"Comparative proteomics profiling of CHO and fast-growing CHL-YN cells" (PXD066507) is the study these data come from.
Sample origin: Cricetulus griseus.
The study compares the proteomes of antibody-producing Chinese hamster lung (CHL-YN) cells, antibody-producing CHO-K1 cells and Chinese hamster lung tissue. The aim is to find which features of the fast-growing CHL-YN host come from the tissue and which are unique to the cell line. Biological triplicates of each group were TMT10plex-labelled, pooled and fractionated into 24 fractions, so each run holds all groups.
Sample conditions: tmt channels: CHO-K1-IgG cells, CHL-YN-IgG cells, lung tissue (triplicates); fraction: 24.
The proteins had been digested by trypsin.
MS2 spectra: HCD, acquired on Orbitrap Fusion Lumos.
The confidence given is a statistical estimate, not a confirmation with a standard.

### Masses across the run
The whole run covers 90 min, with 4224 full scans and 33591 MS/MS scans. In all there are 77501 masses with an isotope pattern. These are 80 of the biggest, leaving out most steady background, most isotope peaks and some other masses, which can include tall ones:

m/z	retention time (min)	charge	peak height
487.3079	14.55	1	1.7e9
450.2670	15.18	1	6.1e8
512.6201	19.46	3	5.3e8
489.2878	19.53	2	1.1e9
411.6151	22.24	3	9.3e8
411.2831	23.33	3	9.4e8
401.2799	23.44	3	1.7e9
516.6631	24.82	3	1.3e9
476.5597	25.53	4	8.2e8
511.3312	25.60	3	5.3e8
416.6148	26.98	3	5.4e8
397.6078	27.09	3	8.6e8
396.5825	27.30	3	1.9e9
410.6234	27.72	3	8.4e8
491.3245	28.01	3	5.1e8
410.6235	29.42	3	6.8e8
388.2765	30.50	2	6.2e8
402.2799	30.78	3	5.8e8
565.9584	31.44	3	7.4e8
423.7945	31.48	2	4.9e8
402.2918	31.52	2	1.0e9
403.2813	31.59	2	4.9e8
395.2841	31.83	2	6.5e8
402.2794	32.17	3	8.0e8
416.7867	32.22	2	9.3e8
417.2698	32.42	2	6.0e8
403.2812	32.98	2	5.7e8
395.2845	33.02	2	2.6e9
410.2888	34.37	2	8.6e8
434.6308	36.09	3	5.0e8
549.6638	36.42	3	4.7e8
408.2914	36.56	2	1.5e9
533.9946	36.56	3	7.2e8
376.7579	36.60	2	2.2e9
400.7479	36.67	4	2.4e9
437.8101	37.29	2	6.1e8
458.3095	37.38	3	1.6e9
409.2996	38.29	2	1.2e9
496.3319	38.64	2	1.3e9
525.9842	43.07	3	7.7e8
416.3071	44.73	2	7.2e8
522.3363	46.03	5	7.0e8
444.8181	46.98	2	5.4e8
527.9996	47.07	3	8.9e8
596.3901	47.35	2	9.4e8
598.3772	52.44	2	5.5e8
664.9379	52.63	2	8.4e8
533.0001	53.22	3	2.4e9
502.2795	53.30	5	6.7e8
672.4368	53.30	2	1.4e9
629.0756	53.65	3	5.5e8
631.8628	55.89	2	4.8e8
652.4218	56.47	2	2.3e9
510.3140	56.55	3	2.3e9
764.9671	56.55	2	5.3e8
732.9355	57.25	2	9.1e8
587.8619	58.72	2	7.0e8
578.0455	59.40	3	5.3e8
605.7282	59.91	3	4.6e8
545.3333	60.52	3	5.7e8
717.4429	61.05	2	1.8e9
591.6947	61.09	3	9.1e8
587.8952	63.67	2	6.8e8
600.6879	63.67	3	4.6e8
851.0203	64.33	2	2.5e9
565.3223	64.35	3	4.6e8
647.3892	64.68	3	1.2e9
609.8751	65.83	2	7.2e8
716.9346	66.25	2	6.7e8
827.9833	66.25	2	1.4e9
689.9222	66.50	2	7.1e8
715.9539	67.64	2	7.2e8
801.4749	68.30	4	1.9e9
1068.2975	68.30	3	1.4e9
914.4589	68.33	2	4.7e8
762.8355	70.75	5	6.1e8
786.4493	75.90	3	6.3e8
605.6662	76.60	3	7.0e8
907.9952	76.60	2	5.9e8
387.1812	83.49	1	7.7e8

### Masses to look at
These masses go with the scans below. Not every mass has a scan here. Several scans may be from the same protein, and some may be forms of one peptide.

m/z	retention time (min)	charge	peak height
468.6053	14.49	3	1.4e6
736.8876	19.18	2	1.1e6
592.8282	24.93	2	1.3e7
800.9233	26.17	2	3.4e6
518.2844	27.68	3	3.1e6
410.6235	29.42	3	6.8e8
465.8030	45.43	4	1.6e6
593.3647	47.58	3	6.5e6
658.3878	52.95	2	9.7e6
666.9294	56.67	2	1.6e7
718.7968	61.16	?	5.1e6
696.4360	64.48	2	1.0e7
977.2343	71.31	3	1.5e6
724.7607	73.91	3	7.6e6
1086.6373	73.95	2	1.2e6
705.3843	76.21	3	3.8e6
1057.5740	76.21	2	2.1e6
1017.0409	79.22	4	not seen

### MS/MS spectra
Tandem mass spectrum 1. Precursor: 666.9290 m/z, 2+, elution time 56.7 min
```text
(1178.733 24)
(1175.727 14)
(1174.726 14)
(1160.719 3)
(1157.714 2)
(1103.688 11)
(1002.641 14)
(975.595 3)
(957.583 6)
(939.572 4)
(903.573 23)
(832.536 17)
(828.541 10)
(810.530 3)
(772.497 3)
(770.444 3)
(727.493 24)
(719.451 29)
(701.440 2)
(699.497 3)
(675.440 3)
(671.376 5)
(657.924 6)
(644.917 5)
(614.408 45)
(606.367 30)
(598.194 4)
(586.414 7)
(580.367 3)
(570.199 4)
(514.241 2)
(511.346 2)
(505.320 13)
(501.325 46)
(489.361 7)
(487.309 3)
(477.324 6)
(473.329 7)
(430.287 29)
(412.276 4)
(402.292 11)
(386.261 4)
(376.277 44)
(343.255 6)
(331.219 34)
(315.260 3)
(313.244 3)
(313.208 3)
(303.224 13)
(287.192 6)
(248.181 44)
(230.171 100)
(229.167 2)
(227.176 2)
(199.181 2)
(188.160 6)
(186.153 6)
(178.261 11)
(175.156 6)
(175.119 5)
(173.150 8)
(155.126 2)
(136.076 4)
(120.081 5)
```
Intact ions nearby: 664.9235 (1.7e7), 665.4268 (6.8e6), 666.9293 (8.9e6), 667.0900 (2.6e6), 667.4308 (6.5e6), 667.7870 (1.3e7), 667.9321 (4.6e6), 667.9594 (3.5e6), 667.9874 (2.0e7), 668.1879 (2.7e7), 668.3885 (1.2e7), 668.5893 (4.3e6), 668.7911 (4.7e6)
Explained peaks:
376.277: y1
505.320: y2
606.367: y3
719.451: y4
832.536: y5
903.573: y6
1002.641: y7
331.219: b1
430.287: b2
501.325: b3
614.408: b4
727.493: b5
828.541: b6
957.583: b7
487.309: y2-H2O
701.440: y4-H2O
412.276: b2-H2O
810.530: b6-H2O
939.572: b7-H2O
303.224: a1
402.292: a2
473.329: a3
586.414: a4
699.497: a5
657.924: prec-H2O++
199.181: int LL-CO
227.176: int LL
230.171: intact tag
Peptide candidates:
  (tmt)-TVALLTEK(tmt) [very high, 99%]

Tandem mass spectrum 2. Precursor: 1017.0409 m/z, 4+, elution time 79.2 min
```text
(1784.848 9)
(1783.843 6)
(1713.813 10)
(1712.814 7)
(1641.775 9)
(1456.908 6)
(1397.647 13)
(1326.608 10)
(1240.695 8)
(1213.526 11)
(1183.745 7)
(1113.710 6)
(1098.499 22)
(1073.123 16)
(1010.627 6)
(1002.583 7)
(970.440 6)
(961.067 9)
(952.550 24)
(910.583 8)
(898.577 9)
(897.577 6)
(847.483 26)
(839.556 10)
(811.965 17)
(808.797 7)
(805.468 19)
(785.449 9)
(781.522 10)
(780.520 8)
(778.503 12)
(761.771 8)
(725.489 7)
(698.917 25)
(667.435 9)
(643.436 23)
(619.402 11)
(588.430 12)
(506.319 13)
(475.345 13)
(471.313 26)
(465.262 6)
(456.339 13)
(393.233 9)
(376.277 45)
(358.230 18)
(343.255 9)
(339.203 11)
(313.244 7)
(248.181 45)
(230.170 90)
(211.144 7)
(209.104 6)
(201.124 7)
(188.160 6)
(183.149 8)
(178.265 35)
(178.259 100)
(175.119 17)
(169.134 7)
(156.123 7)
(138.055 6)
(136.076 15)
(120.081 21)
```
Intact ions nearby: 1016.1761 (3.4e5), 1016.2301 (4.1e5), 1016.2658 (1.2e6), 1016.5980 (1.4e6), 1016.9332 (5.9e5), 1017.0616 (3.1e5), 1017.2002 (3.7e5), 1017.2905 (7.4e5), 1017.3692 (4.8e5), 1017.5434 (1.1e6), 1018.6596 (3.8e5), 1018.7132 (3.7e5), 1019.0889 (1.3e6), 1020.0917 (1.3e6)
Explained peaks:
175.119: y1
970.440: y7
1098.499: y8
1213.526: y9
1326.608: y10
1397.647: y11
1641.775: y13
1712.814: y14
1783.843: y15
393.233: b1
506.319: b2
619.402: b3
805.468: b5
698.917: b8++
811.965: b10++
847.483: b11++
1073.123: b15++
808.797: b18+++
339.203: int PLQ
120.081: Imm-F
136.076: Imm-Y
230.170: intact tag
1713.813: y14 iso1
1784.848: y15 iso1
Peptide candidates:
  (tmt)-YLIADFSK(tmt)PEAPLQIHAAMLALDQFQENYNR [very high, 99%]

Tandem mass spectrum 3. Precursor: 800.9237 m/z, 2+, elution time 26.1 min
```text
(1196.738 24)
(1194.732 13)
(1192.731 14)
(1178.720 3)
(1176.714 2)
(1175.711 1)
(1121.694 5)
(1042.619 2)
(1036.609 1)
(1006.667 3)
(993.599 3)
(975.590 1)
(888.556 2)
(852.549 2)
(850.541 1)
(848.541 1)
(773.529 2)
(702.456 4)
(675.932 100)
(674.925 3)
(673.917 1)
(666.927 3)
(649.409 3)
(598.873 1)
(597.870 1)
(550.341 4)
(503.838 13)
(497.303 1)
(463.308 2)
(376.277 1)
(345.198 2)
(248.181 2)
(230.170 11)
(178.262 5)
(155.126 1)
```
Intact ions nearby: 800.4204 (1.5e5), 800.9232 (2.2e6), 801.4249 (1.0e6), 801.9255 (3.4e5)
Explained peaks: no assignments
Peptide candidates: unknown

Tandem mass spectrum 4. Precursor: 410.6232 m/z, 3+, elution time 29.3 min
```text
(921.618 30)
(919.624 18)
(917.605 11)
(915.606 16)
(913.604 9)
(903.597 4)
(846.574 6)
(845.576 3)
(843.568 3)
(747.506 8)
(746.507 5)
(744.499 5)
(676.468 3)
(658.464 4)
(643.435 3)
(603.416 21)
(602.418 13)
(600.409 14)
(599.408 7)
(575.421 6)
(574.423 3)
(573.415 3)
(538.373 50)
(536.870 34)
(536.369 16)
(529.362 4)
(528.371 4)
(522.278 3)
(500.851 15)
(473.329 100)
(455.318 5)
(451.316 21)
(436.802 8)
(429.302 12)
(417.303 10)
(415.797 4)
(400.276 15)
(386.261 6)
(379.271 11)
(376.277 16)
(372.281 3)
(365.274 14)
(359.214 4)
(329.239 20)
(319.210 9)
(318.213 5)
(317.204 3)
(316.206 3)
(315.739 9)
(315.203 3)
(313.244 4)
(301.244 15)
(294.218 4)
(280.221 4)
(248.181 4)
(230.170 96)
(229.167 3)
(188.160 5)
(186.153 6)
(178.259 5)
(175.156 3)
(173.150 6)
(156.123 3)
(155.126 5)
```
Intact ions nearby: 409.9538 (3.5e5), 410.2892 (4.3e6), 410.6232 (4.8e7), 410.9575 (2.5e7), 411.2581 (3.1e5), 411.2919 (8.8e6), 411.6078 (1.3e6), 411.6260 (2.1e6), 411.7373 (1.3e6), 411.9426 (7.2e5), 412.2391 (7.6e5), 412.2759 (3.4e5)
Explained peaks: no assignments
Peptide candidates: unassigned

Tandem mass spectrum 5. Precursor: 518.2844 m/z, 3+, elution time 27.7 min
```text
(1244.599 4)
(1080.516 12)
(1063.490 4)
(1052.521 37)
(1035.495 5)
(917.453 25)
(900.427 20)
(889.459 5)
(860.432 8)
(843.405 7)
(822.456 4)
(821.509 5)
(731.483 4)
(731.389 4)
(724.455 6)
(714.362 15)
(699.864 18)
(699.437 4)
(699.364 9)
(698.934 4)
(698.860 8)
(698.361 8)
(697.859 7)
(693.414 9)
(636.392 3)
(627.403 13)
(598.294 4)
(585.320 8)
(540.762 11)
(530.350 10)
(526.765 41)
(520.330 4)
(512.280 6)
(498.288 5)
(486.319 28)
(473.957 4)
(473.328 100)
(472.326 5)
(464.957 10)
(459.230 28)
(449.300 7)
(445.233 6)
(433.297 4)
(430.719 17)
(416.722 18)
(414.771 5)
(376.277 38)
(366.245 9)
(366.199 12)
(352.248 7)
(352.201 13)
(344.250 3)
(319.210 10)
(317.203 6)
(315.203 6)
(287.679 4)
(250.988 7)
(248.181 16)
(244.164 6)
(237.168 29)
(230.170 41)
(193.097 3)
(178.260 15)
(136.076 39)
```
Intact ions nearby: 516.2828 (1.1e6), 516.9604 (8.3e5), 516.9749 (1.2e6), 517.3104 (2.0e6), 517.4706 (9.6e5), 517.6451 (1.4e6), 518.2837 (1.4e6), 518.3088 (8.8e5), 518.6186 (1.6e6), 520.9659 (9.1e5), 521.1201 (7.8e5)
Explained peaks:
376.277: y1
473.328: y2
237.168: y2++
636.392: y3
693.414: y4
822.456: y5
731.389: b4
366.199: b4++
860.432: b5
430.719: b5++
917.453: b6
459.230: b6++
1080.516: b7
540.762: b7++
498.288: b2-NH3
585.320: b3-NH3
714.362: b4-NH3
843.405: b5-NH3
900.427: b6-NH3
1063.490: b7-NH3
889.459: a6
1052.521: a7
512.280: prec-H2O+++
136.076: Imm-Y
230.170: intact tag
Peptide candidates:
  (tmt)-RESEEGYPK(tmt) [very high, 99%]

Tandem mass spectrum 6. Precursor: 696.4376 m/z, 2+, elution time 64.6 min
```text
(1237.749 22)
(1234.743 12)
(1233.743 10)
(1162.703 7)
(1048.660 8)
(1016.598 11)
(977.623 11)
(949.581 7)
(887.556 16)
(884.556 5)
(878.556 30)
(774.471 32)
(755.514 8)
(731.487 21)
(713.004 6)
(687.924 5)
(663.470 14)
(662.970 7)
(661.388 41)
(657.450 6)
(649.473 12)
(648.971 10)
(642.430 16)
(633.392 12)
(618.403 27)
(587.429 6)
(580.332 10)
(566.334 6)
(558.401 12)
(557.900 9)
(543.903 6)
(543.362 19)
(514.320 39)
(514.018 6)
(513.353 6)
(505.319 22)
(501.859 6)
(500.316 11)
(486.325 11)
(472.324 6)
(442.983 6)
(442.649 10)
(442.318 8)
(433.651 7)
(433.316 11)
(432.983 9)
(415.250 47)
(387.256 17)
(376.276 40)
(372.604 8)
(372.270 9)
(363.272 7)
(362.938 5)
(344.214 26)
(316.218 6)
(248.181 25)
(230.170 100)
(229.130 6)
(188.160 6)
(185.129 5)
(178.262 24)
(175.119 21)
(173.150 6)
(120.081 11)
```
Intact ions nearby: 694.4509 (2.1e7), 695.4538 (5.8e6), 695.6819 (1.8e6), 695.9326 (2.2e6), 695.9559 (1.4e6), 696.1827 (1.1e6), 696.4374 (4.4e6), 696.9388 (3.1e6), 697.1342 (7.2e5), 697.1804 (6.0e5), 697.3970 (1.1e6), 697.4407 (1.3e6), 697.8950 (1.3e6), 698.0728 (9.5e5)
Explained peaks:
376.276: y1
505.319: y2
618.403: y3
731.487: y4
878.556: y5
977.623: y6
1048.660: y7
344.214: b1
415.250: b2
514.320: b3
661.388: b4
774.471: b5
887.556: b6
1016.598: b7
316.218: a1
387.256: a2
486.325: a3
633.392: a4
687.924: prec-NH3++
120.081: Imm-F
230.170: intact tag
Peptide candidates:
  (tmt)-NAVFLLEK(tmt) [very high, 99%]

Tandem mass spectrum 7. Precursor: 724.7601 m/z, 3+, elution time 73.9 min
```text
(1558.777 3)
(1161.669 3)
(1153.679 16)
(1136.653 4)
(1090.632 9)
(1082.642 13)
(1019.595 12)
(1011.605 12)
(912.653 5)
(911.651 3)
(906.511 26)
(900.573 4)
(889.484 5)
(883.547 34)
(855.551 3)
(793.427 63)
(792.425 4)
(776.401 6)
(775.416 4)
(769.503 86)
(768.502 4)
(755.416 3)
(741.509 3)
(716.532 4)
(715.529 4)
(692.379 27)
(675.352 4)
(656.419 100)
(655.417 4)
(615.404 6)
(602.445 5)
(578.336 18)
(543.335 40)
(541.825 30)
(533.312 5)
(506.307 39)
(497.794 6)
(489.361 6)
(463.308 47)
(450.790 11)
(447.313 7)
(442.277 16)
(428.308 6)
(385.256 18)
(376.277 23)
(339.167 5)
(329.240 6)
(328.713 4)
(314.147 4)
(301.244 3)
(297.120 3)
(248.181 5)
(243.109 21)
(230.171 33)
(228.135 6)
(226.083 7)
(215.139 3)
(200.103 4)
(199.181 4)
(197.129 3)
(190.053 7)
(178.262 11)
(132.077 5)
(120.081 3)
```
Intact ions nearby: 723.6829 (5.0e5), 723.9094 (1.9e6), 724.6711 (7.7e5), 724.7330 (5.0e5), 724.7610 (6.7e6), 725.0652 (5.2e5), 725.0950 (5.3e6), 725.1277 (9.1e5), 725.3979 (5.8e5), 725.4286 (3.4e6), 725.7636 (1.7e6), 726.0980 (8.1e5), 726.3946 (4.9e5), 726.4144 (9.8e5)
Explained peaks:
376.277: y1
463.308: y2
578.336: y3
692.379: y4
793.427: y5
906.511: y6
1019.595: y7
1090.632: y8
1161.669: y9
329.240: b1
428.308: b2
543.335: b3
656.419: b4
769.503: b5
883.547: b6
1011.605: b7
1082.642: b8
1153.679: b9
675.352: y4-NH3
775.416: y5-H2O
776.401: y5-NH3
889.484: y6-NH3
1136.653: b9-NH3
301.244: a1
741.509: a5
855.551: a6
197.129: int IT-H2O
200.103: int QA
215.139: int IT
228.135: int LN
243.109: int NQ
314.147: int NQA
230.171: intact tag
Peptide candidates:
  (tmt)-VVDLLNQAALITNDSK(tmt) [very high, 99%]

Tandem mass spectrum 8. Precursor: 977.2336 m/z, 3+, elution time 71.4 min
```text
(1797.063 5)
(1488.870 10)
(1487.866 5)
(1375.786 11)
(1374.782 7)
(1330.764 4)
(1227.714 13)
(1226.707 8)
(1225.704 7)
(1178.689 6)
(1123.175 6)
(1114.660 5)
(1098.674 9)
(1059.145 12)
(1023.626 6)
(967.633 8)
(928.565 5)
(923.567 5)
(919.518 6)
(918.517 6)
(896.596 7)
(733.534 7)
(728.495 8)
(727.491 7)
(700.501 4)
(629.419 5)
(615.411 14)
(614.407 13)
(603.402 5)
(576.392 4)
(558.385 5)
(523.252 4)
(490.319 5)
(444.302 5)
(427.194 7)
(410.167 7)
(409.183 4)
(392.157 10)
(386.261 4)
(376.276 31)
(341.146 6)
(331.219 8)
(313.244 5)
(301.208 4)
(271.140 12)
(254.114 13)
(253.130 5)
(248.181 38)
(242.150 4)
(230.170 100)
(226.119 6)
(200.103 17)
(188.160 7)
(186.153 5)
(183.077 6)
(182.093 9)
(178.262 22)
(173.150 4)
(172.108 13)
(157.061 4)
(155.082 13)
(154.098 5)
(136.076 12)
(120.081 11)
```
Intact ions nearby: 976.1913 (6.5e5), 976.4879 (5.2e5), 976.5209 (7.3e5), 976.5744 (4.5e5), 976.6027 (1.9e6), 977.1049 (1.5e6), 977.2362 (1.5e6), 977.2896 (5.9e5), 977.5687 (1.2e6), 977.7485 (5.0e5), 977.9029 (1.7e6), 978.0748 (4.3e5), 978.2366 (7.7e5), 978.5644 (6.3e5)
Explained peaks:
376.276: y1
733.534: y2
896.596: y3
967.633: y4
1098.674: y5
1227.714: y6
1374.782: y7
1487.866: y8
200.103: b2
271.140: b3
182.093: b2-H2O
183.077: b2-NH3
253.130: b3-H2O
254.114: b3-NH3
341.146: b4-NH3
427.194: b5-H2O
172.108: a2
558.385: int SLK(tmt)
629.419: int ASLK(tmt)
120.081: Imm-F
136.076: Imm-Y
230.170: intact tag
1375.786: y7 iso1
Peptide candidates:
  QAASSLQQASLK(tmt)LFEMAYK(tmt)K(tmt) [very high, 99%]

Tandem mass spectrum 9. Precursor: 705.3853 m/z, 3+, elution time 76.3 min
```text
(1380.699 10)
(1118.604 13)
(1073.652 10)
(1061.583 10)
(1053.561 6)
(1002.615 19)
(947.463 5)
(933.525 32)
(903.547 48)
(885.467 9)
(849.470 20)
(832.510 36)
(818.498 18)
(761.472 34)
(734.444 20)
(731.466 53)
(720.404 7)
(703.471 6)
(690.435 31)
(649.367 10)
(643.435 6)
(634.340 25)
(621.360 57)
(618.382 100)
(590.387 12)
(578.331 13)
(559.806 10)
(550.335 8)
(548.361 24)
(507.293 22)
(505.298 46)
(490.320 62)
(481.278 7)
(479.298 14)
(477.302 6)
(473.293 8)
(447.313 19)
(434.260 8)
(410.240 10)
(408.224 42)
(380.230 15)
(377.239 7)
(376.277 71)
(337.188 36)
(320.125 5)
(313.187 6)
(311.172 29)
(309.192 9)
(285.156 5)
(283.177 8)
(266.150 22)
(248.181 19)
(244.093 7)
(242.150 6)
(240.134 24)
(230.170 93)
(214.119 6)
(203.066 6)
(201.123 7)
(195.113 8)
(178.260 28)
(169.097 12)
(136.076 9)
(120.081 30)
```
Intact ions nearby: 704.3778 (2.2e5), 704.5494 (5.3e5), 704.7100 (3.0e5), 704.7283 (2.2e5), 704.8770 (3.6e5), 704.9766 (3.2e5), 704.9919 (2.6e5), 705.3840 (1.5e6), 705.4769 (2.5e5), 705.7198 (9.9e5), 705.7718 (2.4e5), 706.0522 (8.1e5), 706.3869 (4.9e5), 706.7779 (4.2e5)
Explained peaks:
376.277: y1
490.320: y2
621.360: y3
734.444: y4
849.470: y5
1053.561: y7
377.239: b1
434.260: b2
505.298: b3
618.382: b4
731.466: b5
818.498: b6
933.525: b7
1061.583: b8
1118.604: b9
1380.699: b11
473.293: y2-NH3
477.302: a3
590.387: a4
703.471: a5
201.123: int LS
203.066: int SD
242.150: int GAL
244.093: int DQ
320.125: int GFD
120.081: Imm-F
230.170: intact tag
Peptide candidates:
  (tmt)-FGALLSDQGFDLMNK(tmt) [very high, 99%]

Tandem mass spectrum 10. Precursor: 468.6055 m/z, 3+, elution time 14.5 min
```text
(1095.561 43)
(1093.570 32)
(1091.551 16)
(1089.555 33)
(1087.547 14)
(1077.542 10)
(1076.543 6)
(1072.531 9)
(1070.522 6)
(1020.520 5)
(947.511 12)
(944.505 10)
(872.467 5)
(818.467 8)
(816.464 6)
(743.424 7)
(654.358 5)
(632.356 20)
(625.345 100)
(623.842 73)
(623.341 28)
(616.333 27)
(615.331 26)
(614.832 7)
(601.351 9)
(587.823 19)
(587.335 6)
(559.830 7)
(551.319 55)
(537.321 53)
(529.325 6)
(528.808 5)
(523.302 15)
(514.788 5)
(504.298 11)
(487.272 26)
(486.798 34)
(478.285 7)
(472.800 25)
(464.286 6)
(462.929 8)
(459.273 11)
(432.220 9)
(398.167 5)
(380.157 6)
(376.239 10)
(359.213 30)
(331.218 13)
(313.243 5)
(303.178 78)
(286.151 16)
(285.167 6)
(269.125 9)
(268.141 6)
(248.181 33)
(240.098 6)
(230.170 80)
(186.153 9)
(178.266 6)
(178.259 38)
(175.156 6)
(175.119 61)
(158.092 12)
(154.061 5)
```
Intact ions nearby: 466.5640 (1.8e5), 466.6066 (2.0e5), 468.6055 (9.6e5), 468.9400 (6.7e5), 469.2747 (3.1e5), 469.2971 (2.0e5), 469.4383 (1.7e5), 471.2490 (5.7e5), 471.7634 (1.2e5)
Explained peaks:
175.119: y1
303.178: y2
432.220: y3
459.273: y5++
523.302: y6++
359.213: b1
487.272: b2
615.331: b3
486.798: b4++
551.319: b5++
158.092: y1-NH3
285.167: y2-H2O
286.151: y2-NH3
514.788: y6-NH3++
478.285: b4-NH3++
331.218: a1
587.335: a3
462.929: prec-NH3+++
743.424: int QQK(tmt)E
230.170: intact tag
Peptide candidates:
  (tmt)-EQQK(tmt)EQR [very high, 99%]

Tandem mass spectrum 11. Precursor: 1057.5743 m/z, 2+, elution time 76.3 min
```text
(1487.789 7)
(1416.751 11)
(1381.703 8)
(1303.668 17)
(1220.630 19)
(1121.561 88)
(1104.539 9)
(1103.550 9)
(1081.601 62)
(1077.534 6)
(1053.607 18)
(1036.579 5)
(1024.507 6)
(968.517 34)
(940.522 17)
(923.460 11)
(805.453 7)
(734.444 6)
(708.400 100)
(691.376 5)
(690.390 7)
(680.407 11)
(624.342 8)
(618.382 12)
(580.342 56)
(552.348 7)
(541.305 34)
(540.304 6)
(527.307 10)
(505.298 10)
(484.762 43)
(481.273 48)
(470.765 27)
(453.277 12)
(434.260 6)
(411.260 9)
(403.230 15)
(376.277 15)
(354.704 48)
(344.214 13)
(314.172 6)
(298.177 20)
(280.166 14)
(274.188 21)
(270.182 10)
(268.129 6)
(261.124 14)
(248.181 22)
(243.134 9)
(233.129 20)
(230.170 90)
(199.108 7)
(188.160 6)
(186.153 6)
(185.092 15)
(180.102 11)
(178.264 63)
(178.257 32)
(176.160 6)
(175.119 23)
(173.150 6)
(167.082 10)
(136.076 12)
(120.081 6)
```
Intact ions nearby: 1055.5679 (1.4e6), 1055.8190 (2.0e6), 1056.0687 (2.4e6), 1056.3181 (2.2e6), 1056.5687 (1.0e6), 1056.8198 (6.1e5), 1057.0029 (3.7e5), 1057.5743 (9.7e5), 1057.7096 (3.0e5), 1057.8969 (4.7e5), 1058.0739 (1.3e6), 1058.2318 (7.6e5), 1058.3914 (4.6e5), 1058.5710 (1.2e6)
Same neutral mass as scan 9, in a different charge state and at about the same time. The peaks in common include scan 9's b2, b3, b4, y1 and y4.
Explained peaks:
376.277: y1
734.444: y4
434.260: b2
505.298: b3
618.382: b4
120.081: Imm-F
230.170: intact tag
Peptide candidates:
  (tmt)-FGALLSDQGFDLMNK(tmt) [high, 90%]
Probable co-eluting peptide: (tmt)-NHVQPYIPSILEALM(ox)VPTSQGFTEVR/3 at m/z 1057.90, with y1 175.119, y2 274.188, y3 403.230, b2 481.273, b3 580.342, b4 708.400, b5 805.453, y8 923.460, b6 968.517, y9 1024.507, b7 1081.601, y10 1121.561, y11 1220.630

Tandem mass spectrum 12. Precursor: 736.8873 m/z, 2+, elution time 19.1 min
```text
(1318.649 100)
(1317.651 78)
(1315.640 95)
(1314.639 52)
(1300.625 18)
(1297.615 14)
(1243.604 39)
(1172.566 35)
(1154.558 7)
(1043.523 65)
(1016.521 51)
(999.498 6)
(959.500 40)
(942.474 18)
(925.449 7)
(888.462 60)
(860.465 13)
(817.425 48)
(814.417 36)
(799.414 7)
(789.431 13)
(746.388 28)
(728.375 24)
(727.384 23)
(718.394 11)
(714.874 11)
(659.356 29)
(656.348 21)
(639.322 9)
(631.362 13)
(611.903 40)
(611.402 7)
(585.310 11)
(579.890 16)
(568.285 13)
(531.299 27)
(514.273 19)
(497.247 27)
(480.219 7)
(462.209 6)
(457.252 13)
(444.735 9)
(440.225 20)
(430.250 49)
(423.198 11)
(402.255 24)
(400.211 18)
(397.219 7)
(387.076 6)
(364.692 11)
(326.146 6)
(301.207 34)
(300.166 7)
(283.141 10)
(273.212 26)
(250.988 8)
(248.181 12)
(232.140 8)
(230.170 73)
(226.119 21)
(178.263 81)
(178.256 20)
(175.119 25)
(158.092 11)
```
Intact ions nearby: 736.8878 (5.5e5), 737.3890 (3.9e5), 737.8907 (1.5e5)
Explained peaks:
175.119: y1
232.140: y2
457.252: y4
514.273: y5
585.310: y6
656.348: y7
727.384: y8
814.417: y9
942.474: y10
1043.523: y11
1172.566: y12
301.207: b1
430.250: b2
531.299: b3
659.356: b4
746.388: b5
817.425: b6
888.462: b7
959.500: b8
1016.521: b9
158.092: y1-NH3
440.225: y4-NH3
497.247: y5-NH3
568.285: y6-NH3
639.322: y7-NH3
925.449: y10-NH3
1154.558: y12-H2O
799.414: b6-H2O
999.498: b9-NH3
273.212: a1
402.255: a2
631.362: a4
718.394: a5
789.431: a6
860.465: a7
728.375: prec-NH3++
226.119: int PQ
283.141: int GPQ
230.170: intact tag
Peptide candidates:
  (tmt)-AETQSAAAGPQGR [very high, 99%]

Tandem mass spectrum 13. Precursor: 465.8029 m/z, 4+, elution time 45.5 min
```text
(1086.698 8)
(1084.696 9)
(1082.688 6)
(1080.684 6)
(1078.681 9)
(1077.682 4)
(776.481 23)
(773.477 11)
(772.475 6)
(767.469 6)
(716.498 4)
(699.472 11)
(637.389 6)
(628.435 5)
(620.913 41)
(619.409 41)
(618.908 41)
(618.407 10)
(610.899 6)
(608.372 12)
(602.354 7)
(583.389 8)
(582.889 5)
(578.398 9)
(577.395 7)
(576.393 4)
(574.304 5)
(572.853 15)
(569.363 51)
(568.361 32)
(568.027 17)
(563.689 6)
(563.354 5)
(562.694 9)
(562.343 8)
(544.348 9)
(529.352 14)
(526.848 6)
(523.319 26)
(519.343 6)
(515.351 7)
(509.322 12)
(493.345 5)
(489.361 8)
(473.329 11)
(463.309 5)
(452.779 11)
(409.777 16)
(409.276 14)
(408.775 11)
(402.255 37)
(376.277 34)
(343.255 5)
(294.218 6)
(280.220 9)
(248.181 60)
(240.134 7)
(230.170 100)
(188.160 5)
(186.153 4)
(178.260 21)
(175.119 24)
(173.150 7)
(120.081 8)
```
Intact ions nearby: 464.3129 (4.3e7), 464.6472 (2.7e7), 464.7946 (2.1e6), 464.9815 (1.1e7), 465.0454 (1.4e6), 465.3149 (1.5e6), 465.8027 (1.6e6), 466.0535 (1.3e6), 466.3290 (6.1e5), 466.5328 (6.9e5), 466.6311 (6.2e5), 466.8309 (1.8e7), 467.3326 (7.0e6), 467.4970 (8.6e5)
Explained peaks:
175.119: y1
716.498: y4
529.352: y7++
637.389: y9++
294.218: b1++
402.255: b3++
523.319: b5++
572.853: b6++
608.372: b7++
562.694: b9+++
515.351: y2-NH3
628.435: y3-NH3
699.472: y4-NH3
230.170: intact tag
Peptide candidates:
  (tmt)-K(tmt)TDEIVALK(tmt)R [very high, 99%]

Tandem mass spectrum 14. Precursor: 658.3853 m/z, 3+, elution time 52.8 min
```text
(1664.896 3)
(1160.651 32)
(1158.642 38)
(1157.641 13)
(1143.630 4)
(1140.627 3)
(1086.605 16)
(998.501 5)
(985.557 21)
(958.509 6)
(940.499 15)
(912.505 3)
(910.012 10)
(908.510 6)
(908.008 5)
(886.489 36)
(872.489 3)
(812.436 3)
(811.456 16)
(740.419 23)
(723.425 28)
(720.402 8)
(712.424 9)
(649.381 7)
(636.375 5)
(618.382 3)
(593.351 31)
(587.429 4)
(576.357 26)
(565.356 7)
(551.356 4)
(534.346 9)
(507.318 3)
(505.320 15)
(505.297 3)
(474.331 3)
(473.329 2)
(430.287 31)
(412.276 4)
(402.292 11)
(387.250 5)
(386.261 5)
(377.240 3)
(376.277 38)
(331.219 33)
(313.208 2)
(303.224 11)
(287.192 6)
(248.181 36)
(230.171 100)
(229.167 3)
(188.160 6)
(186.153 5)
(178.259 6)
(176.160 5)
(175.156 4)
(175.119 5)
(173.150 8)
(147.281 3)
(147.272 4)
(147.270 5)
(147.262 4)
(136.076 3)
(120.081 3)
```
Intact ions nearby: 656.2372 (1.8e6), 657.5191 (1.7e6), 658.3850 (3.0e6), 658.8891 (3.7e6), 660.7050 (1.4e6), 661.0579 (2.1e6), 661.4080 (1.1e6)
Explained peaks:
376.277: y1
534.346: y3
812.436: y5
998.501: y7
377.240: b1
505.297: b2
618.382: b3
720.402: b8++
120.081: Imm-F
136.076: Imm-Y
230.171: intact tag
Peptide candidates:
  (tmt)-FQLK(tmt)GEYDASK(tmt) [high, 90%]
Probable co-eluting peptide: (tmt)-TVYFAEK(tmt)/2 at m/z 658.39, with b2 430.287, y2 505.320, y3 576.357, b3 593.351, y4 723.425, b4 740.419, b5 811.456, y5 886.489, b6 940.499, y6 985.557

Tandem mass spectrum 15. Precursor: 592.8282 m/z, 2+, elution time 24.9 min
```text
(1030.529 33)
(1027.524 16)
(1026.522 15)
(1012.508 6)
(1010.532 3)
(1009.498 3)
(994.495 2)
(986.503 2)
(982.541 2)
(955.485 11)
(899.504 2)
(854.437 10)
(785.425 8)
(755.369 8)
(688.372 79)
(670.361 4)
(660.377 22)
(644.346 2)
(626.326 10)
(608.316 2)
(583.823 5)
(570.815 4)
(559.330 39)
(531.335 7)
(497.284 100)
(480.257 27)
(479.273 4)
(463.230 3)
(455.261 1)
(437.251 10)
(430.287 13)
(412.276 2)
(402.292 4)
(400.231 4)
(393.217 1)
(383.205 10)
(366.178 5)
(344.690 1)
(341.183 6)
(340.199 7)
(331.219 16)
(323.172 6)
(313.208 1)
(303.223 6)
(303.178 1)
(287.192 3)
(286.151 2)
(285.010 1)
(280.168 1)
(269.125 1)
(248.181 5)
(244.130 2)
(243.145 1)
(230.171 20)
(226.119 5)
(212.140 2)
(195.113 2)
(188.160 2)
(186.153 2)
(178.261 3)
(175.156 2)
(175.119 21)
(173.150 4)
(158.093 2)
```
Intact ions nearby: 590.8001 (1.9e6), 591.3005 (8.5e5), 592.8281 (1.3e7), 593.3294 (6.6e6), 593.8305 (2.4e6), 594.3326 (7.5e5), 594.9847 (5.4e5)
Explained peaks:
175.119: y1
303.178: y2
400.231: y3
497.284: y4
626.326: y5
755.369: y6
854.437: y7
331.219: b1
430.287: b2
559.330: b3
688.372: b4
785.425: b5
1010.532: b7
158.093: y1-NH3
286.151: y2-NH3
383.205: y3-NH3
479.273: y4-H2O
480.257: y4-NH3
608.316: y5-H2O
412.276: b2-H2O
670.361: b4-H2O
303.223: a1
402.292: a2
531.335: a3
660.377: a4
982.541: a7
583.823: prec-H2O++
195.113: int PP
226.119: int PQ
323.172: int PPQ
230.171: intact tag
Peptide candidates:
  (tmt)-TVEEPPQR [very high, 99%]

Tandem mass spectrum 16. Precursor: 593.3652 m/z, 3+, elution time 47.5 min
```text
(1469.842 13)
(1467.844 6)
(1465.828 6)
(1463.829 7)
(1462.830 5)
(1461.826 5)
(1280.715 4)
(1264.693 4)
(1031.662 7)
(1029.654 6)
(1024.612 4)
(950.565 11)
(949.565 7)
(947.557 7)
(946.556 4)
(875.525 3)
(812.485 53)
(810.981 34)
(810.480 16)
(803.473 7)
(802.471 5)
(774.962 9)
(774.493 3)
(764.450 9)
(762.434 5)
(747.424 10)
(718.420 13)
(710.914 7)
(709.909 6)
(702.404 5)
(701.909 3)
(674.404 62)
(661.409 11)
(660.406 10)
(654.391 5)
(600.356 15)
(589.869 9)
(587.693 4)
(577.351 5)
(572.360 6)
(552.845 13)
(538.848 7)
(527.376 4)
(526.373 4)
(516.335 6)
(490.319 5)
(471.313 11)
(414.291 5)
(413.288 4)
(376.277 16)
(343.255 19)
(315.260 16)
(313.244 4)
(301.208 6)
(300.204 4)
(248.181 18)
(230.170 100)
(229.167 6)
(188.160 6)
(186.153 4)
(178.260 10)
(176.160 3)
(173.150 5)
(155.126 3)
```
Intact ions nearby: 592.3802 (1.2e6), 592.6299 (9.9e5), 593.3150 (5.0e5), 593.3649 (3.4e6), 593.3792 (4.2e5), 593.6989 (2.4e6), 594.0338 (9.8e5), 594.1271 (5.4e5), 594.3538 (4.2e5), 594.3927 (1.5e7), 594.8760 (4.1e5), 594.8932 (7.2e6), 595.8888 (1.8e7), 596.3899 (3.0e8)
Explained peaks:
376.277: y1
490.319: y2
577.351: y3
674.404: y4
1031.662: y5
516.335: y5++
589.869: y6++
654.391: y7++
718.420: y8++
343.255: b1
471.313: b2
600.356: b3
747.424: b4
552.845: b5++
701.909: b8++
709.909: y8-NH3++
315.260: a1
572.360: a3
587.693: prec-NH3+++
762.434: int QEFK(tmt)
230.170: intact tag
702.404: b8++ iso1
Peptide candidates:
  (tmt)-IQEFK(tmt)PSNK(tmt) [very high, 99%]

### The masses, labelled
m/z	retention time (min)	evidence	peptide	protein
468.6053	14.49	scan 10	(tmt)-EQQK(tmt)EQR	Cyclin-dependent kinase 11B (A0A9J7F985)
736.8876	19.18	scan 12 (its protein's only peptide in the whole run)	(tmt)-AETQSAAAGPQGR	Shpk (rests on one peptide)
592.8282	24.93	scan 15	(tmt)-TVEEPPQR	Htatsf1
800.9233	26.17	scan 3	unassigned	-
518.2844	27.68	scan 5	(tmt)-RESEEGYPK(tmt)	Htatsf1
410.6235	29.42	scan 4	unassigned	-
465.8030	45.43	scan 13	(tmt)-K(tmt)TDEIVALK(tmt)R	Cyclin-dependent kinase 11B (A0A9J7F985)
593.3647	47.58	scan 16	(tmt)-IQEFK(tmt)PSNK(tmt)	Uba6
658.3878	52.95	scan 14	(tmt)-FQLK(tmt)GEYDASK(tmt)	Htatsf1
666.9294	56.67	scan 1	(tmt)-TVALLTEK(tmt)	Afg3l2
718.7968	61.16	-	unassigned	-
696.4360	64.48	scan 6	(tmt)-NAVFLLEK(tmt)	Uba6
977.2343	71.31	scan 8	QAASSLQQASLK(tmt)LFEMAYK(tmt)K(tmt)	HSPA9
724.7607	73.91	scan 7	(tmt)-VVDLLNQAALITNDSK(tmt)	Sympk
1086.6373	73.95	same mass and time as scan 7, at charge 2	(tmt)-VVDLLNQAALITNDSK(tmt)	Sympk
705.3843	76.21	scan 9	(tmt)-FGALLSDQGFDLMNK(tmt)	Cyclin-dependent kinase 11B (A0A9J7F985)
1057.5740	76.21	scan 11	(tmt)-FGALLSDQGFDLMNK(tmt)	Cyclin-dependent kinase 11B (A0A9J7F985)
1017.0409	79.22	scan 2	(tmt)-YLIADFSK(tmt)PEAPLQIHAAMLALDQFQENYNR	Uba6

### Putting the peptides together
- Scans 2, 6 and 16: 3 peptides of Ubiquitin-like modifier-activating enzyme 6 (Uba6, A0A8C2LMY7). These scans cover residues 311-341, 792-800 and 823-830 of its 1053 residues.
- Scans 5, 14 and 15: 3 peptides of 17S U2 SnRNP complex component HTATSF1 (Htatsf1, A0A9J7K1F7). These scans cover residues 97-104, 219-229 and 489-497 of its 788 residues.
- Scans 9, 10, 11 and 13: 3 peptides of Cyclin-dependent kinase 11B (LOC118237656, A0A9J7F985). These scans cover residues 183-189, 449-458 and 678-692 of its 785 residues.